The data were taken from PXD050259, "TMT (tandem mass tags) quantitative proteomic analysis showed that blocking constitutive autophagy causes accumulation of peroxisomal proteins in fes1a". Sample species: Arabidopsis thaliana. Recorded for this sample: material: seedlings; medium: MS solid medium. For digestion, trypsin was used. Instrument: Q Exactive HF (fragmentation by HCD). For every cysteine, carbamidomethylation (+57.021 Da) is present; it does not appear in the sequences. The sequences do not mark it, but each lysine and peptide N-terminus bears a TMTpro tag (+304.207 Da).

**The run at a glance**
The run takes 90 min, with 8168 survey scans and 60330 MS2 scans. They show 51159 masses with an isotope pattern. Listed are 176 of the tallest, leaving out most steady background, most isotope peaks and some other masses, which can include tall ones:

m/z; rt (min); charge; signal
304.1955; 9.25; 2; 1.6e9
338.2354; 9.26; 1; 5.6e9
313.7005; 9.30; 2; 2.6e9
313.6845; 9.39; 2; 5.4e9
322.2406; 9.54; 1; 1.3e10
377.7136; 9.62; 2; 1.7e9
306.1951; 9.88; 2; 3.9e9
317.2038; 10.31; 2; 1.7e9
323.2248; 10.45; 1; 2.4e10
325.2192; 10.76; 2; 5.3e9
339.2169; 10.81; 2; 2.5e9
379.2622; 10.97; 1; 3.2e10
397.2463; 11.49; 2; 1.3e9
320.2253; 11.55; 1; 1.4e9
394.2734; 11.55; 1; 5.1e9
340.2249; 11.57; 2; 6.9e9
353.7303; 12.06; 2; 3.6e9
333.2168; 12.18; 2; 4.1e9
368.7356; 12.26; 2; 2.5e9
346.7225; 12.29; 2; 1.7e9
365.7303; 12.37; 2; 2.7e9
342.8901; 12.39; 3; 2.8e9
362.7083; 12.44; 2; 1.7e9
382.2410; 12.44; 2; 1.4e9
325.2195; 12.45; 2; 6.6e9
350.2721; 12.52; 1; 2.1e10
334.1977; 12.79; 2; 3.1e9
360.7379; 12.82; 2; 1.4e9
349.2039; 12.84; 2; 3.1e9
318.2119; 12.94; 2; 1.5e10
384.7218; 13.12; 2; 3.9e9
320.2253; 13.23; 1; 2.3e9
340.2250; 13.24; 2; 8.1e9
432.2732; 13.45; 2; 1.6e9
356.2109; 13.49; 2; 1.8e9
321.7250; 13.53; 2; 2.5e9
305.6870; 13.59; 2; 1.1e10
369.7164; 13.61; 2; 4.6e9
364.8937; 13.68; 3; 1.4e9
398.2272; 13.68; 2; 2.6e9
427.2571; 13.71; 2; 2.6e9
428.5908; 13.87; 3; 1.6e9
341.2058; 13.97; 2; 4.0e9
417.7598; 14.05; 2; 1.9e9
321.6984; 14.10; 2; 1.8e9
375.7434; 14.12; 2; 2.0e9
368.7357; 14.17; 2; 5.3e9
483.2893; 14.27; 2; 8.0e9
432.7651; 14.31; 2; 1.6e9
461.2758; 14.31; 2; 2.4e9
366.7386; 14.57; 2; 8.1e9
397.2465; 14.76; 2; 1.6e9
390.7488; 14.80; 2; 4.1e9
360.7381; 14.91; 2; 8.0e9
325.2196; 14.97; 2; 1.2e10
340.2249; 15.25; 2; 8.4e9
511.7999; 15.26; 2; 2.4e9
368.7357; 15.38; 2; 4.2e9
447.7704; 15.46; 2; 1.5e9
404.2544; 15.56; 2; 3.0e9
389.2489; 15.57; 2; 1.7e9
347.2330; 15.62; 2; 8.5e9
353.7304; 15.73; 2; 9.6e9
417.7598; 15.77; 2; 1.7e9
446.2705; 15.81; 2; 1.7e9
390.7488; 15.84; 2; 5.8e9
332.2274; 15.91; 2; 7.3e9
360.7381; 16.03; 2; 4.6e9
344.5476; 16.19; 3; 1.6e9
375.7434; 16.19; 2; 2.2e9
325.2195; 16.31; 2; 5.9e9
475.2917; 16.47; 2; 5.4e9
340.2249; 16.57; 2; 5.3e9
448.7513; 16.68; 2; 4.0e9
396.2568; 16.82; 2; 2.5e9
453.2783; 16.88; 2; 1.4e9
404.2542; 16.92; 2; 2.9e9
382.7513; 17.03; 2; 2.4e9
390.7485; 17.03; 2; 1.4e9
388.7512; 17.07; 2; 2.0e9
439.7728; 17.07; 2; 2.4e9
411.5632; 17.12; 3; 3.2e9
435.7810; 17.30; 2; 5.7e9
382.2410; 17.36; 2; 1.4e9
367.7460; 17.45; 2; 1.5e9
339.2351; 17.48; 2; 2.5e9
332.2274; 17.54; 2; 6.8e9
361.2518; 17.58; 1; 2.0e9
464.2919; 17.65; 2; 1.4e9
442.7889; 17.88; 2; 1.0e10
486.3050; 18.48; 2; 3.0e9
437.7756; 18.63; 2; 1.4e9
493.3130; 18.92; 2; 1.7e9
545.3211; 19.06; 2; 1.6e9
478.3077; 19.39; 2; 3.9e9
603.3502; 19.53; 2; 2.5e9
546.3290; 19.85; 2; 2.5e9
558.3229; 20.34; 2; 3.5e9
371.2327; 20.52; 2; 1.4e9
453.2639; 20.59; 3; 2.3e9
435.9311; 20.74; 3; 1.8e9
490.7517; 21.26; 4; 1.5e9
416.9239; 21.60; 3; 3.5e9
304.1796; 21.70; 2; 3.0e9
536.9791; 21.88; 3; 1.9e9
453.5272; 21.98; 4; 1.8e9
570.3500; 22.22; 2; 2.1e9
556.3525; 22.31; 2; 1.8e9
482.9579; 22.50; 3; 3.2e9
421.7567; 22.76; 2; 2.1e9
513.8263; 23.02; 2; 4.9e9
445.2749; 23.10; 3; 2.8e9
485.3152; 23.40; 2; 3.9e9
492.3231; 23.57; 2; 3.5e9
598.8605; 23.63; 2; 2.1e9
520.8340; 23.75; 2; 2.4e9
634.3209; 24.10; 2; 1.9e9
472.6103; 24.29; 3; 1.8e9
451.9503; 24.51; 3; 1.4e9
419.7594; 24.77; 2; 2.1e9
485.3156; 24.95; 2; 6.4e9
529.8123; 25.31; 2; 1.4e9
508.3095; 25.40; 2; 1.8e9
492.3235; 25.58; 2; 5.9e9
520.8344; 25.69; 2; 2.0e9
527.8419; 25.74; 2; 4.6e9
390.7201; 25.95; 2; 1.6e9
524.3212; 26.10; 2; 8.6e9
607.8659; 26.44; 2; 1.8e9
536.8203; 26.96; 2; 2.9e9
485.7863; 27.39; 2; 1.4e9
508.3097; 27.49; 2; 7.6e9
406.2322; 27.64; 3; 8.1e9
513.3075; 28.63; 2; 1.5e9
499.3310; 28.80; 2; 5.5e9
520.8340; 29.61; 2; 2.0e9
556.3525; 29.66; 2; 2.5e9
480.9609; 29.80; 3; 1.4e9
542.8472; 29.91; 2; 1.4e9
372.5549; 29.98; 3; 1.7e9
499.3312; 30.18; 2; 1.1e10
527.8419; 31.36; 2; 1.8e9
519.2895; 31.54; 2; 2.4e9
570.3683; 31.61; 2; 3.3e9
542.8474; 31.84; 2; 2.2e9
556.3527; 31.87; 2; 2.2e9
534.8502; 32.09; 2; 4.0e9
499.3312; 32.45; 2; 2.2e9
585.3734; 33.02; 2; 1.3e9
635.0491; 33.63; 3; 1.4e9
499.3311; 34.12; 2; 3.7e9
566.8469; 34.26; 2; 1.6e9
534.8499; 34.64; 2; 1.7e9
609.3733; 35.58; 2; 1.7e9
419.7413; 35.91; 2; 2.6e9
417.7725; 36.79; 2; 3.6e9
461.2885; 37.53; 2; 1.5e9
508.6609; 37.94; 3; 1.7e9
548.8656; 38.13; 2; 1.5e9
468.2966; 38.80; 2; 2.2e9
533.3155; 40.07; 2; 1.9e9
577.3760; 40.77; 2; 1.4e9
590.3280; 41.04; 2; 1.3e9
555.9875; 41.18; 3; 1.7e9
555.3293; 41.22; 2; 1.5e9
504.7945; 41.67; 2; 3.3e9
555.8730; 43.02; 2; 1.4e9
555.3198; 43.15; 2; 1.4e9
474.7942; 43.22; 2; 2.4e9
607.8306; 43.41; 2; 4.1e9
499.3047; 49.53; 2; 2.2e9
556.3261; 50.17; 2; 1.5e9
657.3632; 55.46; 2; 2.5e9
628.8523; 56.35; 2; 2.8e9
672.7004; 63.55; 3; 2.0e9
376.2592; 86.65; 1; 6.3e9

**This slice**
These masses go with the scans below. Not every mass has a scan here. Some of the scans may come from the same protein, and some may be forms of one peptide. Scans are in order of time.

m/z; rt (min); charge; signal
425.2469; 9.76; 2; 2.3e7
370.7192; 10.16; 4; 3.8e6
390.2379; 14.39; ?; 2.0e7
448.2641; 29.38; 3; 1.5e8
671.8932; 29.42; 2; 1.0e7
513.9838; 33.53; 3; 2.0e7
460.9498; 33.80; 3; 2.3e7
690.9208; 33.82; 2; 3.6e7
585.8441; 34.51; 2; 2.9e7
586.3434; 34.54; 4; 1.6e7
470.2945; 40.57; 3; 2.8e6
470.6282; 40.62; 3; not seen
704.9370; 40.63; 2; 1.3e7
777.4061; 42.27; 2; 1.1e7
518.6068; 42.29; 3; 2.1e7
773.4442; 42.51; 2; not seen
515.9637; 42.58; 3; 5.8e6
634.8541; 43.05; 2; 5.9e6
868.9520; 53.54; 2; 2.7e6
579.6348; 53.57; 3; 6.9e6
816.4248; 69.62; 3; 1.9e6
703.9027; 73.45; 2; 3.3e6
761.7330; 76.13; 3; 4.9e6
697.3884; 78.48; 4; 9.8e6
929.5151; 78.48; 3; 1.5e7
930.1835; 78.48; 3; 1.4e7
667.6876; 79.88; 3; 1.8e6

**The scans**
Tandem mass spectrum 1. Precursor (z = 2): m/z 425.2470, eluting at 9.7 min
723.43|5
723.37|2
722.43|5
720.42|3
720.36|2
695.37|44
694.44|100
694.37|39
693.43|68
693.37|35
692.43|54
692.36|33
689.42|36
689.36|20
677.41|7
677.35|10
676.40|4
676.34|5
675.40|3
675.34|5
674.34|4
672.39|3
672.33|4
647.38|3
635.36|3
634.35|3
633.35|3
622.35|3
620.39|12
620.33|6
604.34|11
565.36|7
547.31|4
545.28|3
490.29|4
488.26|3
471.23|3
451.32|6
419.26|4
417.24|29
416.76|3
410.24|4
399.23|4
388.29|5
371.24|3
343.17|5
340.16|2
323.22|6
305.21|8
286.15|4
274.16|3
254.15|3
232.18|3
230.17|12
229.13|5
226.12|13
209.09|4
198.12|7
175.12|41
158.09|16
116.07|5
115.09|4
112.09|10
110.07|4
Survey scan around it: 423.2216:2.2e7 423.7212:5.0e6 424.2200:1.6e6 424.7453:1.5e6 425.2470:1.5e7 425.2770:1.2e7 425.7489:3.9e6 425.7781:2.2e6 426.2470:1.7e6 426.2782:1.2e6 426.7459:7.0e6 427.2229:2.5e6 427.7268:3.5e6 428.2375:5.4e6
Interpreted peaks:
- y1 +R, 175.12
- y6, 488.26
- b2 +GG, 419.26
- b3 +A, 490.29
- b4 +G, 547.31
- b5 +G, 604.34
- y1-NH3, 158.09
- y2-NH3, 229.13
- y3-NH3, 286.15
- y4-NH3, 343.17
- y6-NH3, 471.23
- imm(R-NH3), 112.09
- tag ion, 305.21
Likeliest peptide: GGAGGAR (90%)

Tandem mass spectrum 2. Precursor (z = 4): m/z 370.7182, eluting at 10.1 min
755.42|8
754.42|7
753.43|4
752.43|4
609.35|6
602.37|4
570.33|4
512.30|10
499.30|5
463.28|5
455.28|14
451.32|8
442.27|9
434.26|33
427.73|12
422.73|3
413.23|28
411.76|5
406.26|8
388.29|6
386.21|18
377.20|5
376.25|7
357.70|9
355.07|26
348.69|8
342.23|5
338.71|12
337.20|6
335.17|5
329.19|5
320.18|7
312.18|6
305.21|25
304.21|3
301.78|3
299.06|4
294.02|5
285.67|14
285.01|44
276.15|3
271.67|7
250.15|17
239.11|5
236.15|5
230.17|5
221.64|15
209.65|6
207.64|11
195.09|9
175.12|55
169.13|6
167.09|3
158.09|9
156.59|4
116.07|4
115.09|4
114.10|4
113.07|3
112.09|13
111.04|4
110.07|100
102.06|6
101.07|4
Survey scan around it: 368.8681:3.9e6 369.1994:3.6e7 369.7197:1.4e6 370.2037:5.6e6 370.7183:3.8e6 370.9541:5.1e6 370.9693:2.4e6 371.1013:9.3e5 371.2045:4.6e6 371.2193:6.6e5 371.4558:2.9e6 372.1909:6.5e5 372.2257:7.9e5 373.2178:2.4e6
Interpreted peaks:
- y1 +R, 175.12
- y2^2 +K, 304.21
- y4^2 +SQ, 411.76
- y5^2 +S, 455.28
- b1 +E, 434.26
- y1-NH3, 158.09
- a1, 406.26
- imm(Q), 101.07
- imm(E), 102.06
- imm(H), 110.07
- imm(R-NH3), 112.09
- tag ion, 305.21
Likeliest peptide: EHSSQKR (80%)
Likely also present: HGASGGTPVTHR, 4+, precursor 370.95. Ions: y2 312.18, y3 413.23, b2 499.30, y4 512.30, b3 570.33, y5 609.35

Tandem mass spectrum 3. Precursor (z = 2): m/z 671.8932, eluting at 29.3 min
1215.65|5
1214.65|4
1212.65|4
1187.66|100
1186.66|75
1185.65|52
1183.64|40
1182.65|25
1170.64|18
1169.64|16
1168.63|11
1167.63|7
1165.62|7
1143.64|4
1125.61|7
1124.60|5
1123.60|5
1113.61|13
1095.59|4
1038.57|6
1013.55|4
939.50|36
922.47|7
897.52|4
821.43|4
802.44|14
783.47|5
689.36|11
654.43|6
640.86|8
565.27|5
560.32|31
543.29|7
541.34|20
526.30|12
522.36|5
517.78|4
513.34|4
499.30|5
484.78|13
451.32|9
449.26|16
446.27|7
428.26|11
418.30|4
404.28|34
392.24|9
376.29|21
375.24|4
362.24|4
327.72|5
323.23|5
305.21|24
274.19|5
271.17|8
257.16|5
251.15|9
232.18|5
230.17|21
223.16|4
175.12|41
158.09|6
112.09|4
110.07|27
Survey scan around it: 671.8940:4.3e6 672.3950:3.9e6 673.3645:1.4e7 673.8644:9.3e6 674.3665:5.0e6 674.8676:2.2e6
Interpreted peaks:
- y1 +R, 175.12
- y2 +V, 274.19
- y3 +T, 375.24
- y4 +A, 446.27
- y5 +N, 560.32
- y6 +E, 689.36
- y7 +L, 802.44
- y8 +H, 939.50
- b1 +V, 404.28
- b2 +H, 541.34
- b3 +L, 654.43
- b4 +E, 783.47
- b4^2, 392.24
- b5^2 +N, 449.26
- b6^2 +A, 484.78
- y1-NH3, 158.09
- y2-NH3, 257.16
- y4-H2O, 428.26
- y5-NH3, 543.29
- y8-NH3, 922.47
- b7-H2O^2, 526.30
- a1, 376.29
- a2, 513.34
- imm(H), 110.07
- imm(R-NH3), 112.09
- tag ion, 305.21
Likeliest peptide: VHLENATVR (99%)

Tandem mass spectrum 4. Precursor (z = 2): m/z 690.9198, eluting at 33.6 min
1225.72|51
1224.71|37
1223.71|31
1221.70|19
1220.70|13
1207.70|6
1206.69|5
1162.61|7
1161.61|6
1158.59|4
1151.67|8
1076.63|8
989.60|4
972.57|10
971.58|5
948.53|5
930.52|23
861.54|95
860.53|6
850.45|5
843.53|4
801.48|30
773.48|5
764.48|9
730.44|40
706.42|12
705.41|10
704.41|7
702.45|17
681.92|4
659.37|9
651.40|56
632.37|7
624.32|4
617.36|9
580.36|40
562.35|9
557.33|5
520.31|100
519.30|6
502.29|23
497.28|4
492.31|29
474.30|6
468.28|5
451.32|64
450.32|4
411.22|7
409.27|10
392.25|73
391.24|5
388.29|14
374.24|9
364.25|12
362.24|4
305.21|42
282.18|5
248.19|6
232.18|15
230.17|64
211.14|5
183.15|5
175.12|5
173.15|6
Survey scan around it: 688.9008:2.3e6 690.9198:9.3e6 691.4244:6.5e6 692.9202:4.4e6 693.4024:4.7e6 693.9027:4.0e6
Interpreted peaks:
- y1 +K, 451.32
- y2 +E, 580.36
- y3 +A, 651.40
- y4 +L, 764.48
- y5 +P, 861.54
- y6 +Q, 989.60
- b1 +S, 392.25
- b2 +Q, 520.31
- b3 +P, 617.36
- b4 +L, 730.44
- b5 +A, 801.48
- b6 +E, 930.52
- y2-H2O, 562.35
- y4-NH3^2, 374.24
- y5-H2O, 843.53
- y6-H2O, 971.58
- y6-NH3, 972.57
- b2-H2O, 502.29
- a1, 364.25
- a2, 492.31
- a5, 773.48
- parent-H2O^2, 681.92
- int(PL-CO), 183.15
- int(PL), 211.14
- int(PLA), 282.18
- int(PLAE), 411.22
- tag ion, 305.21
Likeliest peptide: SQPLAEK (99%)

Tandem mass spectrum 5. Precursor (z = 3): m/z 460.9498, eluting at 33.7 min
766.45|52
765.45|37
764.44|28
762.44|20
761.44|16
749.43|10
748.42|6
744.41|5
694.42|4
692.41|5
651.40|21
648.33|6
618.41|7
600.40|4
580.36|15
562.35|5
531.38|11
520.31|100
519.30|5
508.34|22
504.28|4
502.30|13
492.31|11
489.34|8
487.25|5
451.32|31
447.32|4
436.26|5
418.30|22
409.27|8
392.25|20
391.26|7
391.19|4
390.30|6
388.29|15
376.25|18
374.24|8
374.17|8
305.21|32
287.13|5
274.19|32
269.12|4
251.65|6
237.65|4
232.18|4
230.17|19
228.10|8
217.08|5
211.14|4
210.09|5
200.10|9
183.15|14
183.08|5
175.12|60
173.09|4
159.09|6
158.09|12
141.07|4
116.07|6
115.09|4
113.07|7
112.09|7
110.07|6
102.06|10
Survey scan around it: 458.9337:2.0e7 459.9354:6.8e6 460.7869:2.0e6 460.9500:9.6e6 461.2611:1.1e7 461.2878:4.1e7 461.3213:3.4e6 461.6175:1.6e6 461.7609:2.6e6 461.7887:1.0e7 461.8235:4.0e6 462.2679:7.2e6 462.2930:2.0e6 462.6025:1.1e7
The same neutral mass as scan 4, at another charge and at about the same time. Recurring here: scan 4's b1, b2, y1, y2 and y3.
Interpreted peaks:
- y1 +K, 451.32
- y2 +E, 580.36
- y3 +A, 651.40
- b1 +S, 392.25
- b2 +Q, 520.31
- y2-H2O, 562.35
- y4-NH3^2, 374.24
- b2-H2O, 502.30
- a2, 492.31
- imm(E), 102.06
- tag ion, 305.21
Likeliest peptide: SQPLAEK (99%)

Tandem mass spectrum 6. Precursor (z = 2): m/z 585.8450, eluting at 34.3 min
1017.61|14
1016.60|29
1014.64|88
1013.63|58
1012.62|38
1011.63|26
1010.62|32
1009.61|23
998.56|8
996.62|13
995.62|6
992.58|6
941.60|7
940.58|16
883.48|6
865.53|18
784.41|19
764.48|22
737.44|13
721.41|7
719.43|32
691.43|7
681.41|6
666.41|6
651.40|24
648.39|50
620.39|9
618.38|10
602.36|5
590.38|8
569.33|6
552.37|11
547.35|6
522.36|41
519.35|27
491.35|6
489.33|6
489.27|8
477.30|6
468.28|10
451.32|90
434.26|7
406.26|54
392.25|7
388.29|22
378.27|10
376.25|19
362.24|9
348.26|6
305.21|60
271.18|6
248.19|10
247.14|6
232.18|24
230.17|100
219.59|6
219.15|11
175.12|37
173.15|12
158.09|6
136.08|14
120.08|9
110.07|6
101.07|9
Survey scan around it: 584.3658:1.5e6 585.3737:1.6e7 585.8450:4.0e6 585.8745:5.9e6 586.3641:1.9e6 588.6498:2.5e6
Interpreted peaks:
- y1 +R, 175.12
- y5, 602.36
- b1 +Y, 468.28
- b2 +T, 569.33
- b4 +SQ, 784.41
- b5 +V, 883.48
- y1-NH3, 158.09
- y2-NH3, 271.18
- imm(Q), 101.07
- imm(Y), 136.08
- tag ion, 305.21
Likeliest peptide: YTSQVIR (90%)

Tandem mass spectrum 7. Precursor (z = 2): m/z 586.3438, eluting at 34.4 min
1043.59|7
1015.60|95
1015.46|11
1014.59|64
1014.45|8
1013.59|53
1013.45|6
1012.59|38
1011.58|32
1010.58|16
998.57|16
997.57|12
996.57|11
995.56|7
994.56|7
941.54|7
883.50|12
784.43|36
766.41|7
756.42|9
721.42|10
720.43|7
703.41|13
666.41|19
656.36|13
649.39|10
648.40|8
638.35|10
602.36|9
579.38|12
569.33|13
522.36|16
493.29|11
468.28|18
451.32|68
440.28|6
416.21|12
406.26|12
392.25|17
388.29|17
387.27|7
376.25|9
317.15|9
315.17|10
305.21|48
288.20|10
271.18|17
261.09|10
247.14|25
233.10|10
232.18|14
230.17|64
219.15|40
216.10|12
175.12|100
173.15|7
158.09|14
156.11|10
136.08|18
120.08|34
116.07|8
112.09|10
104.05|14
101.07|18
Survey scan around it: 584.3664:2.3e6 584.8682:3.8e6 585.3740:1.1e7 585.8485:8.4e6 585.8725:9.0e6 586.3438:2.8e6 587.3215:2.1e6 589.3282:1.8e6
Interpreted peaks:
- y1 +R, 175.12
- y2 +I, 288.20
- y3 +V, 387.27
- y5 +SQ, 602.36
- y6 +T, 703.41
- b1 +Y, 468.28
- b2 +T, 569.33
- b3 +S, 656.36
- b6 +QVI, 996.57
- y1-NH3, 158.09
- y2-NH3, 271.18
- b3-H2O, 638.35
- b4-H2O, 766.41
- a1, 440.28
- int(SQV), 315.17
- int(TSQ), 317.15
- int(TSQV), 416.21
- imm(Q), 101.07
- imm(R-NH3), 112.09
- imm(Y), 136.08
- tag ion, 305.21
- b6 isotope, 997.57
Likeliest peptide: YTSQVIR picked at isotope +1 (99%)

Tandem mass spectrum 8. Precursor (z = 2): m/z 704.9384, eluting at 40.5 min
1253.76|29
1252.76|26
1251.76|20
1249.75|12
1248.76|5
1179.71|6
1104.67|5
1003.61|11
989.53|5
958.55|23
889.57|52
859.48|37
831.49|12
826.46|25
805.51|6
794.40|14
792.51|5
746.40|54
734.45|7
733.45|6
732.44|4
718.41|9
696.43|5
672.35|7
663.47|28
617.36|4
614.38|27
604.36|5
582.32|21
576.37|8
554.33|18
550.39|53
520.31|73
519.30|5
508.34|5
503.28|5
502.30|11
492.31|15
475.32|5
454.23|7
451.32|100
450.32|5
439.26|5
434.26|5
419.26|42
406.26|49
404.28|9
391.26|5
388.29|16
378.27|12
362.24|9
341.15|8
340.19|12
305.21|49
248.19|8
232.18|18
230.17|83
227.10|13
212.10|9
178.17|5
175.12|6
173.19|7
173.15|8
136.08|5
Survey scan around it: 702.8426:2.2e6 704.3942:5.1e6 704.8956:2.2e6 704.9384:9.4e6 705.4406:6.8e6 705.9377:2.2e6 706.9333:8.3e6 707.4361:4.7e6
Interpreted peaks:
- y1 +K, 451.32
- y2 +V, 550.39
- y3 +I, 663.47
- y4 +E, 792.51
- y5 +P, 889.57
- y6 +N, 1003.61
- b1 +T, 406.26
- b2 +N, 520.31
- b3 +P, 617.36
- b4 +E, 746.40
- b5 +I, 859.48
- b6 +V, 958.55
- b2-H2O, 502.30
- b2-NH3, 503.28
- a1, 378.27
- a2, 492.31
- a4, 718.41
- a5, 831.49
- parent-NH3^2, 696.43
- int(NP), 212.10
- int(PE), 227.10
- int(PEI), 340.19
- int(NPE), 341.15
- int(PEIV), 439.26
- int(NPEI), 454.23
- tag ion, 305.21
Likeliest peptide: TNPEIVK (99%)

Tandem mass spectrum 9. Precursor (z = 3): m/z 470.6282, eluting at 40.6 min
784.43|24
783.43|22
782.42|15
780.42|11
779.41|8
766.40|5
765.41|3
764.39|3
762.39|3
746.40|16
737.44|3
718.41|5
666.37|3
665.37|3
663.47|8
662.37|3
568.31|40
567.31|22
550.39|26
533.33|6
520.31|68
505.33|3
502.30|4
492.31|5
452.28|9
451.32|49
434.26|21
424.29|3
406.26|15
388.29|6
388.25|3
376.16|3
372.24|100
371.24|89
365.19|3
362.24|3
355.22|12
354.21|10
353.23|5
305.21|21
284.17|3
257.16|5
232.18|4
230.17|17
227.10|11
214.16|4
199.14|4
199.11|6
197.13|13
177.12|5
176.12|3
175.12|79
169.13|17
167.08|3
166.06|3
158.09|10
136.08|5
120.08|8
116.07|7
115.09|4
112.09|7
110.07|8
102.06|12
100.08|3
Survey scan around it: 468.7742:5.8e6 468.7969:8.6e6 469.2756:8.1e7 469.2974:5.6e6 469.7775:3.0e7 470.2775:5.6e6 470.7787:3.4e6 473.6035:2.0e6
Interpreted peaks:
- y1 +K, 451.32
- y2 +V, 550.39
- y3 +I, 663.47
- b1 +T, 406.26
- b2 +N, 520.31
- b4 +PE, 746.40
- y4-NH3^2, 388.25
- b2-H2O, 502.30
- a2, 492.31
- a4, 718.41
- imm(E), 102.06
- tag ion, 305.21
Likeliest peptide: TNPEIVK picked at isotope +1 (98%)

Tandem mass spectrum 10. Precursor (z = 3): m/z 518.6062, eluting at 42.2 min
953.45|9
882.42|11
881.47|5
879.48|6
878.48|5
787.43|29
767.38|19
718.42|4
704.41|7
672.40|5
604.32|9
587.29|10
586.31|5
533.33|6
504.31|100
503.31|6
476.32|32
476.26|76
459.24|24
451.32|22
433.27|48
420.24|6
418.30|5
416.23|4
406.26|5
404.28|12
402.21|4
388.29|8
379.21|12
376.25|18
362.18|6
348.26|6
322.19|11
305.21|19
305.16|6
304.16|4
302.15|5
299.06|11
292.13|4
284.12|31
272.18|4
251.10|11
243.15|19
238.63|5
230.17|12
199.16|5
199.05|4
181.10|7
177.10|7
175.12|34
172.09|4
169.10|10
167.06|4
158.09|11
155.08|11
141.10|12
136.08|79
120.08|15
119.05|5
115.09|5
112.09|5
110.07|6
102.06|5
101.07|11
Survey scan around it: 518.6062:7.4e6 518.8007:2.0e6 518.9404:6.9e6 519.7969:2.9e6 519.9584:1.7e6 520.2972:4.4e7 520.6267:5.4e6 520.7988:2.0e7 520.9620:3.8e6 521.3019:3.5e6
Interpreted peaks:
- y1 +R, 175.12
- y2 +F, 322.19
- y3 +G, 379.21
- y4 +P, 476.26
- y4^2, 238.63
- y5 +Q, 604.32
- y6 +Y, 767.38
- y8 +AD, 953.45
- b1 +A, 376.25
- b2 +G, 433.27
- b3 +A, 504.31
- b5 +PA, 672.40
- b6 +D, 787.43
- y1-NH3, 158.09
- y2-NH3, 305.16
- y3-NH3, 362.18
- y4-NH3, 459.24
- y5-NH3, 587.29
- a1, 348.26
- a3, 476.32
- int(AP-CO), 141.10
- int(PG), 155.08
- int(AP), 169.10
- int(PAD), 284.12
- int(YQ), 292.13
- int(PGF), 302.15
- imm(Q), 101.07
- imm(R-NH3), 112.09
- imm(F), 120.08
- imm(Y), 136.08
- tag ion, 305.21
Likeliest peptide: AGAPADYQPGFR (99%)

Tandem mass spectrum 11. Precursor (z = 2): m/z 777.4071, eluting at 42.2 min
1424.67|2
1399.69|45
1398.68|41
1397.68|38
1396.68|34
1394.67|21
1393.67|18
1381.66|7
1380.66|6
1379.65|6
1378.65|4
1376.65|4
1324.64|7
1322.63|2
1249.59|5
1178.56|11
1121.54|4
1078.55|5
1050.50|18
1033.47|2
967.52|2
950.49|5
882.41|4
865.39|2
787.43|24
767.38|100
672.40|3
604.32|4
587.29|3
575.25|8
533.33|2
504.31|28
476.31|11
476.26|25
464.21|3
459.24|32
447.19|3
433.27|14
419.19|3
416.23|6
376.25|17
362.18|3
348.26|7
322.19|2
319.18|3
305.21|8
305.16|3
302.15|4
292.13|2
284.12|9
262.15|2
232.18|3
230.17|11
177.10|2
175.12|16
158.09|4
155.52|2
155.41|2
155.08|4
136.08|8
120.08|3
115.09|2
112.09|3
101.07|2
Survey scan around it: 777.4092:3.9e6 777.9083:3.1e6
The same neutral mass as scan 10, in a different charge state and at about the same time. Recurring here: that scan's b3, b5, b6, y1, y2, y4, y5 and y6.
Interpreted peaks:
- y1 +R, 175.12
- y2 +F, 322.19
- y4 +PG, 476.26
- y5 +Q, 604.32
- y6 +Y, 767.38
- y7 +D, 882.41
- y9 +PA, 1050.50
- y10 +A, 1121.54
- y11 +G, 1178.56
- b1 +A, 376.25
- b2 +G, 433.27
- b3 +A, 504.31
- b5 +PA, 672.40
- b6 +D, 787.43
- b7 +Y, 950.49
- b8 +Q, 1078.55
- y1-NH3, 158.09
- y2-NH3, 305.16
- y3-NH3, 362.18
- y4-NH3, 459.24
- y5-NH3, 587.29
- y7-NH3, 865.39
- y9-NH3, 1033.47
- a1, 348.26
- a3, 476.31
- int(PG), 155.08
- int(PAD), 284.12
- int(YQ), 292.13
- int(PGF), 302.15
- int(PADY), 447.19
- int(PADYQ), 575.25
- imm(Q), 101.07
- imm(R-NH3), 112.09
- imm(F), 120.08
- imm(Y), 136.08
- tag ion, 305.21
Likeliest peptide: AGAPADYQPGFR (99%)

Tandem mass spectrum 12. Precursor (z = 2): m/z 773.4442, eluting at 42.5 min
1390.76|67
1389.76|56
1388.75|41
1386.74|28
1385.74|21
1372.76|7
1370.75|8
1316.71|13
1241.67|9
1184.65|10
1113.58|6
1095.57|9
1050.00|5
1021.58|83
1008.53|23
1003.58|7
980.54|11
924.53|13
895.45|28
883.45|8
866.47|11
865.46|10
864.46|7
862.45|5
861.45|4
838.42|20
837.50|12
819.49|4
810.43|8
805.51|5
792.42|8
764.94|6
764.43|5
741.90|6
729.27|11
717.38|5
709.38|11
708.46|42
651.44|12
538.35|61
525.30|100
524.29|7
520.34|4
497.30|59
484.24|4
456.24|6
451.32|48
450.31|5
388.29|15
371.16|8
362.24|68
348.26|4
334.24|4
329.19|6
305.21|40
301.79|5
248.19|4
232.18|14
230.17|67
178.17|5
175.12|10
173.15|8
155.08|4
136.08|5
Interpreted peaks:
- y1 +K, 451.32
- y2 +S, 538.35
- y3 +I, 651.44
- y4 +G, 708.46
- y5 +E, 837.50
- y6 +S, 924.53
- y7 +P, 1021.58
- y8 +Y, 1184.65
- b1 +G, 362.24
- b2 +Y, 525.30
- b4 +PS, 709.38
- b5 +E, 838.42
- b6 +G, 895.45
- b7 +I, 1008.53
- b8 +S, 1095.57
- y2-H2O, 520.34
- y5-H2O, 819.49
- y7-H2O, 1003.58
- a1, 334.24
- a2, 497.30
- a5, 810.43
- a7, 980.54
- int(PSEG), 371.16
- int(PSEGI), 484.24
- imm(Y), 136.08
- tag ion, 305.21
Likeliest peptide: GYPSEGISK (99%)

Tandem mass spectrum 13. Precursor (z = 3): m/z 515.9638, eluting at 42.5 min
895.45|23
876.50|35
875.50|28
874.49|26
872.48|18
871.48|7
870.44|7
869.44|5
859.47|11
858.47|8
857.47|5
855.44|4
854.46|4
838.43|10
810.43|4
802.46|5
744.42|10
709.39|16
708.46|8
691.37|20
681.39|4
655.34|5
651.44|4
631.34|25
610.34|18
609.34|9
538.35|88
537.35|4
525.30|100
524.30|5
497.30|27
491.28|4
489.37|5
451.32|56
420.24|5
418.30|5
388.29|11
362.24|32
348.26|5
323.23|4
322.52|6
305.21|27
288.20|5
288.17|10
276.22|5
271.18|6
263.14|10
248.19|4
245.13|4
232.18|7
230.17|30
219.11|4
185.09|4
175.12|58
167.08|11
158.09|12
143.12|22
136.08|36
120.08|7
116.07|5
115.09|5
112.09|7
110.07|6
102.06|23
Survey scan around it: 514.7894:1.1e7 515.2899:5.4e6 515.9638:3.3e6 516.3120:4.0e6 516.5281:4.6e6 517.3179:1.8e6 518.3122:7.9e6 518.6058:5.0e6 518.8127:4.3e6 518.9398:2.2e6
The same neutral mass as scan 12, at another charge and at about the same time. The peaks in common include that scan's b2, b4, b5, b6, y1, y2, y3 and y4.
Interpreted peaks:
- y1 +K, 451.32
- y2 +S, 538.35
- y3 +I, 651.44
- y4 +G, 708.46
- b1 +G, 362.24
- b2 +Y, 525.30
- b4 +PS, 709.39
- b5 +E, 838.43
- b6 +G, 895.45
- b4-H2O, 691.37
- a2, 497.30
- a4, 681.39
- a5, 810.43
- int(PS-H2O), 167.08
- int(PS), 185.09
- imm(E), 102.06
- imm(Y), 136.08
- tag ion, 305.21
Likeliest peptide: GYPSEGISK (99%)

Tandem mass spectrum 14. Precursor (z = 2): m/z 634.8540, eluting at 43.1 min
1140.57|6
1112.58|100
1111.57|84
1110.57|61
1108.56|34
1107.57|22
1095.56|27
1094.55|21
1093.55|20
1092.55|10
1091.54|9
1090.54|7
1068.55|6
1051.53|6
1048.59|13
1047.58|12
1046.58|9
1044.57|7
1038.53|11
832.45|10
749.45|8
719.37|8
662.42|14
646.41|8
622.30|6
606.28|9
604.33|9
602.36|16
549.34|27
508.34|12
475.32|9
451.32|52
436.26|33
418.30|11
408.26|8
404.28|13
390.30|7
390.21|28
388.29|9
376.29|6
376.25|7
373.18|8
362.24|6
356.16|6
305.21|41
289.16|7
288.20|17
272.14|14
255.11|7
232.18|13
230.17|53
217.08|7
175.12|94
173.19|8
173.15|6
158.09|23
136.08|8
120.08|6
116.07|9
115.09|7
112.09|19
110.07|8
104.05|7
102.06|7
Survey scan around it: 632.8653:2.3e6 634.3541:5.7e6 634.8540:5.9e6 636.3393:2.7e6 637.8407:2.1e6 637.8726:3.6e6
Interpreted peaks:
- y1 +R, 175.12
- y2 +N, 289.16
- y3 +T, 390.21
- y5 +SE, 606.28
- y6 +I, 719.37
- y7 +I, 832.45
- b1 +M, 436.26
- b2 +I, 549.34
- b3 +I, 662.42
- b4 +S, 749.45
- y1-NH3, 158.09
- y2-NH3, 272.14
- y3-NH3, 373.18
- a1, 408.26
- imm(E), 102.06
- imm(M), 104.05
- imm(R-NH3), 112.09
- tag ion, 305.21
Likeliest peptide: MIISETNR picked at isotope +1 (99%)

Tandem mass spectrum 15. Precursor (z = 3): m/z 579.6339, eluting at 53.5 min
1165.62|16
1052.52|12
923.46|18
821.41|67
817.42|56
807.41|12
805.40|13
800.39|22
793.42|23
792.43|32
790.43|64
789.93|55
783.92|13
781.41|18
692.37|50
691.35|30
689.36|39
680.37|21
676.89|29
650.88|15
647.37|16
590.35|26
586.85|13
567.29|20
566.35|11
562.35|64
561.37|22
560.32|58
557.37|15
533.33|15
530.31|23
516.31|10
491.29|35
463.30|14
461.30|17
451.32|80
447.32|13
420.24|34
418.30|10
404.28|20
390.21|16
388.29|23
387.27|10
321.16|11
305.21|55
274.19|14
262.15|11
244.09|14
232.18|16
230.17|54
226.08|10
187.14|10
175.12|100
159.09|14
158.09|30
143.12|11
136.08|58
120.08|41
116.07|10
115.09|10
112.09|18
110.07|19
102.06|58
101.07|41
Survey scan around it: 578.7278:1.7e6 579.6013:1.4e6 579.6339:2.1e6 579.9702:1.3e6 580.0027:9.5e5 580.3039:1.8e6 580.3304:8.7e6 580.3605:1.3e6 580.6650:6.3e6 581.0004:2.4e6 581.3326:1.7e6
Interpreted peaks:
- y1 +R, 175.12
- y2 +S, 262.15
- y3 +Q, 390.21
- y5 +GI, 560.32
- y6 +E, 689.36
- y7 +Q, 817.42
- b1 +W, 491.29
- b3 +SN, 692.37
- b4 +E, 821.41
- y1-NH3, 158.09
- y7-NH3, 800.39
- a1, 463.30
- a4, 793.42
- imm(Q), 101.07
- imm(E), 102.06
- imm(R-NH3), 112.09
- imm(W), 159.09
- tag ion, 305.21
Likeliest peptide: WSNEVQEGIQSR (99%)

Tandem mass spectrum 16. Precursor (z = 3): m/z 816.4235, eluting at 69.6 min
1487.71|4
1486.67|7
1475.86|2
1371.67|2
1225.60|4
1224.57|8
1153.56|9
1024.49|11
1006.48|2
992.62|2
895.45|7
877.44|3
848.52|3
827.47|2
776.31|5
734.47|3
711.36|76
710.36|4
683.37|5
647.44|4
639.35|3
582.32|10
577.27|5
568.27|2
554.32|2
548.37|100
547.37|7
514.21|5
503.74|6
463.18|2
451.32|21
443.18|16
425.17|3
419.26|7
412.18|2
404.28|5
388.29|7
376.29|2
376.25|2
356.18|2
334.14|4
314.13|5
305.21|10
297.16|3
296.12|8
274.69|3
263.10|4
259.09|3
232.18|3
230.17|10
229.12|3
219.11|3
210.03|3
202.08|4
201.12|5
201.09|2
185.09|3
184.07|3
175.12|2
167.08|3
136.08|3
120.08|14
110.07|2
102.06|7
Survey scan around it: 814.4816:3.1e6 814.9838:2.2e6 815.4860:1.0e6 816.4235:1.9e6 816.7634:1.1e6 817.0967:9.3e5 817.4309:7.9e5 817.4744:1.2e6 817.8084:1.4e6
Interpreted peaks:
- y1 +K, 451.32
- y2 +P, 548.37
- y2^2, 274.69
- y3 +V, 647.44
- y4 +S, 734.47
- y5 +N, 848.52
- b1 +N, 419.26
- b2 +Y, 582.32
- b3 +E, 711.36
- b5 +PS, 895.45
- b6 +E, 1024.49
- b8 +EA, 1224.57
- b10 +FD, 1486.67
- b5-H2O, 877.44
- b6-H2O, 1006.48
- a2, 554.32
- a3, 683.37
- int(PS-H2O), 167.08
- int(NS-H2O), 184.07
- int(PS), 185.09
- int(EA), 201.09
- int(DI-CO), 201.12
- int(NS), 202.08
- int(AF), 219.11
- int(DI), 229.12
- int(EE), 259.09
- int(FD), 263.10
- int(EPS-H2O), 296.12
- int(EPS), 314.13
- int(AFD), 334.14
- int(EPSE), 443.18
- int(EAFD), 463.18
- int(PSEEA), 514.21
- imm(E), 102.06
- imm(F), 120.08
- imm(Y), 136.08
- tag ion, 305.21
Likeliest peptide: NYEPSEEAFDINSVPK (99%)

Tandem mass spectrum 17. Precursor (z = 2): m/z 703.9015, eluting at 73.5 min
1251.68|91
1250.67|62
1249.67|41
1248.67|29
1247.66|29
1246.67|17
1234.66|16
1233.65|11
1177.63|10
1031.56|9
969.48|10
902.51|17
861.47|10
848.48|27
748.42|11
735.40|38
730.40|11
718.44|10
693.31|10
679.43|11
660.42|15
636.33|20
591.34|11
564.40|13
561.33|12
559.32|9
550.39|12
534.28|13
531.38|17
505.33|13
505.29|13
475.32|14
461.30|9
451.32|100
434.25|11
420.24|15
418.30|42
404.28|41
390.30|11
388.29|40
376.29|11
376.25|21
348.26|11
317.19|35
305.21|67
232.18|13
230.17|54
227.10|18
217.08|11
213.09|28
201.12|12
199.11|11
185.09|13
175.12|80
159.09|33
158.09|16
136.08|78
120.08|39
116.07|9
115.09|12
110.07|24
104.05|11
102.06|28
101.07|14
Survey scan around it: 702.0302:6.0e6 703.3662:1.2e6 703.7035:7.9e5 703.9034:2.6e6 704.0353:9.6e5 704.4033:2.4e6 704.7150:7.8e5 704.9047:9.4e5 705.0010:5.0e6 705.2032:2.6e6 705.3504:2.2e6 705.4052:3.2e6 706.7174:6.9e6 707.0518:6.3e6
Interpreted peaks:
- y1 +R, 175.12
- y3 +AA, 317.19
- y5 +LE, 559.32
- y8 +MVI, 902.51
- y9 +E, 1031.56
- b1 +A, 376.25
- b2 +E, 505.29
- b3 +M, 636.33
- b4 +V, 735.40
- b5 +I, 848.48
- y1-NH3, 158.09
- a1, 348.26
- imm(E), 102.06
- imm(M), 104.05
- tag ion, 305.21
Likeliest peptide: AEMVILEAAR (99%)

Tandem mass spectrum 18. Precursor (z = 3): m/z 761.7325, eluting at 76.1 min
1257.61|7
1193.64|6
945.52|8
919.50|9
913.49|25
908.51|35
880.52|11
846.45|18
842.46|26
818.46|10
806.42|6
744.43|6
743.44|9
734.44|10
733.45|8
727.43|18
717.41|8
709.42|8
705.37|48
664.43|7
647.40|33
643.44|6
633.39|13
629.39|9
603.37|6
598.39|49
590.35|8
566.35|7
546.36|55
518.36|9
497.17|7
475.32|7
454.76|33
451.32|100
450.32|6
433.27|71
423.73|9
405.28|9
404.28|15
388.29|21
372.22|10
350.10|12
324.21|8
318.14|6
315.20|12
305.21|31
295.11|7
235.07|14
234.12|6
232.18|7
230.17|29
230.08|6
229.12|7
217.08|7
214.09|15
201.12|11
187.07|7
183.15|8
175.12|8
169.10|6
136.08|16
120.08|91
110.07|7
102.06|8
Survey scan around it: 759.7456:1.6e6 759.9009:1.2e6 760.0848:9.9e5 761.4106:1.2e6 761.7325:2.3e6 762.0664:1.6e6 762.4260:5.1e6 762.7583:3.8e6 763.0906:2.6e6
Interpreted peaks:
- y1 +K, 451.32
- y2 +F, 598.39
- y3 +E, 727.43
- y4 +D, 842.46
- y5 +A, 913.49
- b1 +Q, 433.27
- b2 +I, 546.36
- b3 +T, 647.40
- b5 +NF, 908.51
- b8 +M[+15.9949]SD, 1257.61
- y3-H2O, 709.42
- b3-H2O, 629.39
- b4-H2O, 743.44
- b4-NH3, 744.43
- a1, 405.28
- a2, 518.36
- a5, 880.52
- int(AD), 187.07
- int(DI-CO), 201.12
- int(DI), 229.12
- int(M[+15.9949]S), 235.07
- int(FM[+15.9949]), 295.11
- int(M[+15.9949]SD), 350.10
- int(FM[+15.9949]SD), 497.17
- imm(E), 102.06
- imm(F), 120.08
- tag ion, 305.21
Likeliest peptide: QITNFM[+15.9949]SDIADEFK (99%)

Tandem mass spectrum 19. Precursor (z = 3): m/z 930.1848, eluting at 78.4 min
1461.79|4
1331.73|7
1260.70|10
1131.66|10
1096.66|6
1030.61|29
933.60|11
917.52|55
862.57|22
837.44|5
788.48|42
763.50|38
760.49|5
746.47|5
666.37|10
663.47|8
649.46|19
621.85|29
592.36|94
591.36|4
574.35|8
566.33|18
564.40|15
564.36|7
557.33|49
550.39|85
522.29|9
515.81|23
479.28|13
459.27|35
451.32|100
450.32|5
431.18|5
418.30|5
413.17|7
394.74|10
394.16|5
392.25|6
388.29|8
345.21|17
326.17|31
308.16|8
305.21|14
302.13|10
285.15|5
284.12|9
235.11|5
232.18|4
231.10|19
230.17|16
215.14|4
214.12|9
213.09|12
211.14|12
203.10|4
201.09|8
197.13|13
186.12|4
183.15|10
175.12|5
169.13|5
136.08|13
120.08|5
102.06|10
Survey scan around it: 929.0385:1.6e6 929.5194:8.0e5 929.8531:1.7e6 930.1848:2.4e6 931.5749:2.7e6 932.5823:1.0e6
Interpreted peaks:
- y1 +K, 451.32
- y2 +V, 550.39
- y3 +V, 649.46
- y4 +N, 763.50
- y5 +V, 862.57
- y6 +A, 933.60
- y7 +Y, 1096.66
- b1 +S, 392.25
- b2 +S, 479.28
- b3 +L, 592.36
- b5 +PV, 788.48
- b6 +E, 917.52
- b7 +L, 1030.61
- b8 +T, 1131.66
- b9 +E, 1260.70
- b10 +A, 1331.73
- y4-NH3, 746.47
- b3-H2O, 574.35
- a3, 564.36
- a5, 760.49
- int(PV-CO), 169.13
- int(LP-CO), 183.15
- int(VN-CO), 186.12
- int(PV), 197.13
- int(EA), 201.09
- int(TE-CO), 203.10
- int(LP), 211.14
- int(TE-H2O), 213.09
- int(VN), 214.12
- int(LT), 215.14
- int(TE), 231.10
- int(YA), 235.11
- int(TEA-H2O), 284.12
- int(AVN), 285.15
- int(TEA), 302.13
- int(PVE-H2O), 308.16
- int(PVE), 326.17
- int(TEY), 394.16
- int(TEAE), 431.18
- imm(E), 102.06
- imm(Y), 136.08
- tag ion, 305.21
Likeliest peptide: SSLPVELTEAETEYAVNVVK picked at isotope +2 (99%)

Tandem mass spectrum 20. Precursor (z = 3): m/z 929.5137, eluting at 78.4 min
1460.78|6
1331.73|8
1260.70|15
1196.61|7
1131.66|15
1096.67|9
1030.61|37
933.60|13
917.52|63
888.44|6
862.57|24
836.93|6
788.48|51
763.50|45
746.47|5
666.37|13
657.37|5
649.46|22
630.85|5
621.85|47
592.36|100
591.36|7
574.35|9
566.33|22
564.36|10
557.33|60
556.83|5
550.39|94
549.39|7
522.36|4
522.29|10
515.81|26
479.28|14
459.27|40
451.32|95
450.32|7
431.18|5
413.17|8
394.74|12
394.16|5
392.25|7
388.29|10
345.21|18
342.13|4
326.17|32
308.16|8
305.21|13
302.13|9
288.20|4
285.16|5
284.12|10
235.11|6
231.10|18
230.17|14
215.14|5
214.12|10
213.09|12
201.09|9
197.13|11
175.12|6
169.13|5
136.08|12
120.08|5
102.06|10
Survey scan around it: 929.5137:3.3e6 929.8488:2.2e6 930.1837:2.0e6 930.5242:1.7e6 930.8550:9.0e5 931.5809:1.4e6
Interpreted peaks:
- y1 +K, 451.32
- y2 +V, 550.39
- y3 +V, 649.46
- y4 +N, 763.50
- y5 +V, 862.57
- y6 +A, 933.60
- y7 +Y, 1096.67
- b1 +S, 392.25
- b2 +S, 479.28
- b3 +L, 592.36
- b5 +PV, 788.48
- b6 +E, 917.52
- b7 +L, 1030.61
- b8 +T, 1131.66
- b9 +E, 1260.70
- b10 +A, 1331.73
- b11 +E, 1460.78
- y4-NH3, 746.47
- b3-H2O, 574.35
- a3, 564.36
- int(PV-CO), 169.13
- int(PV), 197.13
- int(EA), 201.09
- int(TE-H2O), 213.09
- int(VN), 214.12
- int(LT), 215.14
- int(TE), 231.10
- int(YA), 235.11
- int(TEA-H2O), 284.12
- int(AVN), 285.16
- int(TEA), 302.13
- int(PVE-H2O), 308.16
- int(PVE), 326.17
- int(TEY), 394.16
- int(TEAE), 431.18
- imm(E), 102.06
- imm(Y), 136.08
- tag ion, 305.21
Likeliest peptide: SSLPVELTEAETEYAVNVVK (99%)

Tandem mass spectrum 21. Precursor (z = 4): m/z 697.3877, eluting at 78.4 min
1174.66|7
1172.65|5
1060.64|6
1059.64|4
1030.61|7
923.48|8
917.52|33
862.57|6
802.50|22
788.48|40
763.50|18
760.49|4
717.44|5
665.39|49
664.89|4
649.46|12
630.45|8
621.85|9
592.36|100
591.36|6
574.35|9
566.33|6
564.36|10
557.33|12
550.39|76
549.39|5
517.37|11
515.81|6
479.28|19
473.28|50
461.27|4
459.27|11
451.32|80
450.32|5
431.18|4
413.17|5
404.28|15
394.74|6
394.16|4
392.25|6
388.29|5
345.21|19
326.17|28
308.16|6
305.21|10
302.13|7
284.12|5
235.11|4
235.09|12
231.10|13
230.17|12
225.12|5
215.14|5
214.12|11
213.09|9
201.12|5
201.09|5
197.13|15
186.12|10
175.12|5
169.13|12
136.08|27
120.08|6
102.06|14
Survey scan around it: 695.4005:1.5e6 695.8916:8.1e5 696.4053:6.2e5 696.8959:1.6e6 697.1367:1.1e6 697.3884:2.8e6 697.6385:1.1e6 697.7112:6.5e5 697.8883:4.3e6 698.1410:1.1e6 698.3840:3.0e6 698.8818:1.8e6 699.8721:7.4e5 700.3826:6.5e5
Same neutral mass as scan 20, at another charge and at about the same time. Recurring here: that scan's b5, b6, b7, y1, y2, y3, y4 and y5.
Interpreted peaks:
- y1 +K, 451.32
- y2 +V, 550.39
- y3 +V, 649.46
- y4 +N, 763.50
- y5 +V, 862.57
- b1 +S, 392.25
- b2 +S, 479.28
- b3 +L, 592.36
- b5 +PV, 788.48
- b6 +E, 917.52
- b7 +L, 1030.61
- b2-H2O, 461.27
- b3-H2O, 574.35
- a3, 564.36
- a5, 760.49
- int(PV-CO), 169.13
- int(VN-CO), 186.12
- int(PV), 197.13
- int(EA), 201.09
- int(SL), 201.12
- int(TE-H2O), 213.09
- int(VN), 214.12
- int(LT), 215.14
- int(TE), 231.10
- int(YA), 235.11
- int(TEA-H2O), 284.12
- int(TEA), 302.13
- int(PVE-H2O), 308.16
- int(PVE), 326.17
- int(TEY), 394.16
- int(TEAE), 431.18
- imm(E), 102.06
- imm(Y), 136.08
- tag ion, 305.21
Likeliest peptide: SSLPVELTEAETEYAVNVVK (99%)

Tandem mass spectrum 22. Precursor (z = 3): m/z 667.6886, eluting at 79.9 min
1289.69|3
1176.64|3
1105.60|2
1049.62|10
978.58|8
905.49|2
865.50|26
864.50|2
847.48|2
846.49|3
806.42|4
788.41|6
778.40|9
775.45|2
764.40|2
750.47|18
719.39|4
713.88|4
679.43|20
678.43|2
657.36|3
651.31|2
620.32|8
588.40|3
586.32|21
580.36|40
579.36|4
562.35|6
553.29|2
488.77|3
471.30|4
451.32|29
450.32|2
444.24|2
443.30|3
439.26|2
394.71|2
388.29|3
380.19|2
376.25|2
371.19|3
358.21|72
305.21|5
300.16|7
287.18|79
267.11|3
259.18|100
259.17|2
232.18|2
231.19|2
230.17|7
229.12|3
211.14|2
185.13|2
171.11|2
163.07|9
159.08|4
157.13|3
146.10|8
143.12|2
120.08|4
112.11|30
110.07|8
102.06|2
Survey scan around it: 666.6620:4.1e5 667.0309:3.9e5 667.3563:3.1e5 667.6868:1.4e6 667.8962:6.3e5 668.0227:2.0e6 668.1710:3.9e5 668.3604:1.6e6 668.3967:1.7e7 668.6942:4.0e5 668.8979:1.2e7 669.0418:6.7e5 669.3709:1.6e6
Interpreted peaks:
- y2 +SG, 163.07
- b1 +A, 376.25
- b3 +ED, 620.32
- b4 +V, 719.39
- b5 +S, 806.42
- b6 +V, 905.49
- b10, 1289.69
- b11^2 +H, 713.88
- b12^2 +E, 778.40
- b5-H2O, 788.41
- imm(E), 102.06
- imm(H), 110.07
- tag ion, 305.21
Likeliest peptide: AEDVSVAEAIHEIVASG (90%)

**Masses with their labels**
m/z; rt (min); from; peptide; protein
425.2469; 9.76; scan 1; GGAGGAR; RPS10B
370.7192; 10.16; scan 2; EHSSQKR (uncertain); hypothetical protein (A0A7G2F229), if the peptide is right
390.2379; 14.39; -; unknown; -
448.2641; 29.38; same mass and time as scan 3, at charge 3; VHLENATVR; At4g34450
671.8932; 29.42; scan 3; VHLENATVR; At4g34450
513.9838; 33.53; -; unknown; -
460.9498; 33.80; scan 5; SQPLAEK; At4g34450
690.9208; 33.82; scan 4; SQPLAEK; At4g34450
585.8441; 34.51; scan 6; YTSQVIR; At4g34450
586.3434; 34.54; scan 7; YTSQVIR picked at isotope +1; At4g34450
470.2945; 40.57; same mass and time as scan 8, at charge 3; TNPEIVK; At4g34450
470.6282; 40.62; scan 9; TNPEIVK picked at isotope +1; At4g34450
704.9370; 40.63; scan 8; TNPEIVK; At4g34450
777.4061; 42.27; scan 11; AGAPADYQPGFR; RPS10B
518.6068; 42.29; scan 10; AGAPADYQPGFR; RPS10B
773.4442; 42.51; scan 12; GYPSEGISK; hypothetical protein (A0A7G2F229)
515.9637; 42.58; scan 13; GYPSEGISK; hypothetical protein (A0A7G2F229)
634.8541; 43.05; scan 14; MIISETNR picked at isotope +1; RPS10B
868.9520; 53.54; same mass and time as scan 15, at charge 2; WSNEVQEGIQSR; At4g34450
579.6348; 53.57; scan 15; WSNEVQEGIQSR; At4g34450
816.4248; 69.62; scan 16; NYEPSEEAFDINSVPK; At4g34450
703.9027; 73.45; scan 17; AEMVILEAAR; At4g34450
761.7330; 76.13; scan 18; QITNFM[+15.9949]SDIADEFK; At4g34450
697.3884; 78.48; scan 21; SSLPVELTEAETEYAVNVVK; At4g34450
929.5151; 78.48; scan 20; SSLPVELTEAETEYAVNVVK; At4g34450
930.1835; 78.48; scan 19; SSLPVELTEAETEYAVNVVK picked at isotope +2; At4g34450
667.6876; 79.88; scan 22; AEDVSVAEAIHEIVASG; At4g34450

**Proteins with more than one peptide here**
- Scans 1, 10, 11 and 14: 3 peptides of Small ribosomal subunit protein eS10y (RPS10B, Q9FFS8). These scans cover residues 1-8 and 142-160 of its 180 residues.
- Scans 3, 4, 5, 6, 7, 8, 9, 15, 16, 17, 18, 19, 20, 21 and 22: 10 peptides of Coatomer subunit gamma (At4g34450, Q0WW26). These scans cover residues 171-177, 179-190, 237-243, 268-277, 368-381, 485-493, 573-588, 592-598, 641-660 and 870-886 of its 886 residues.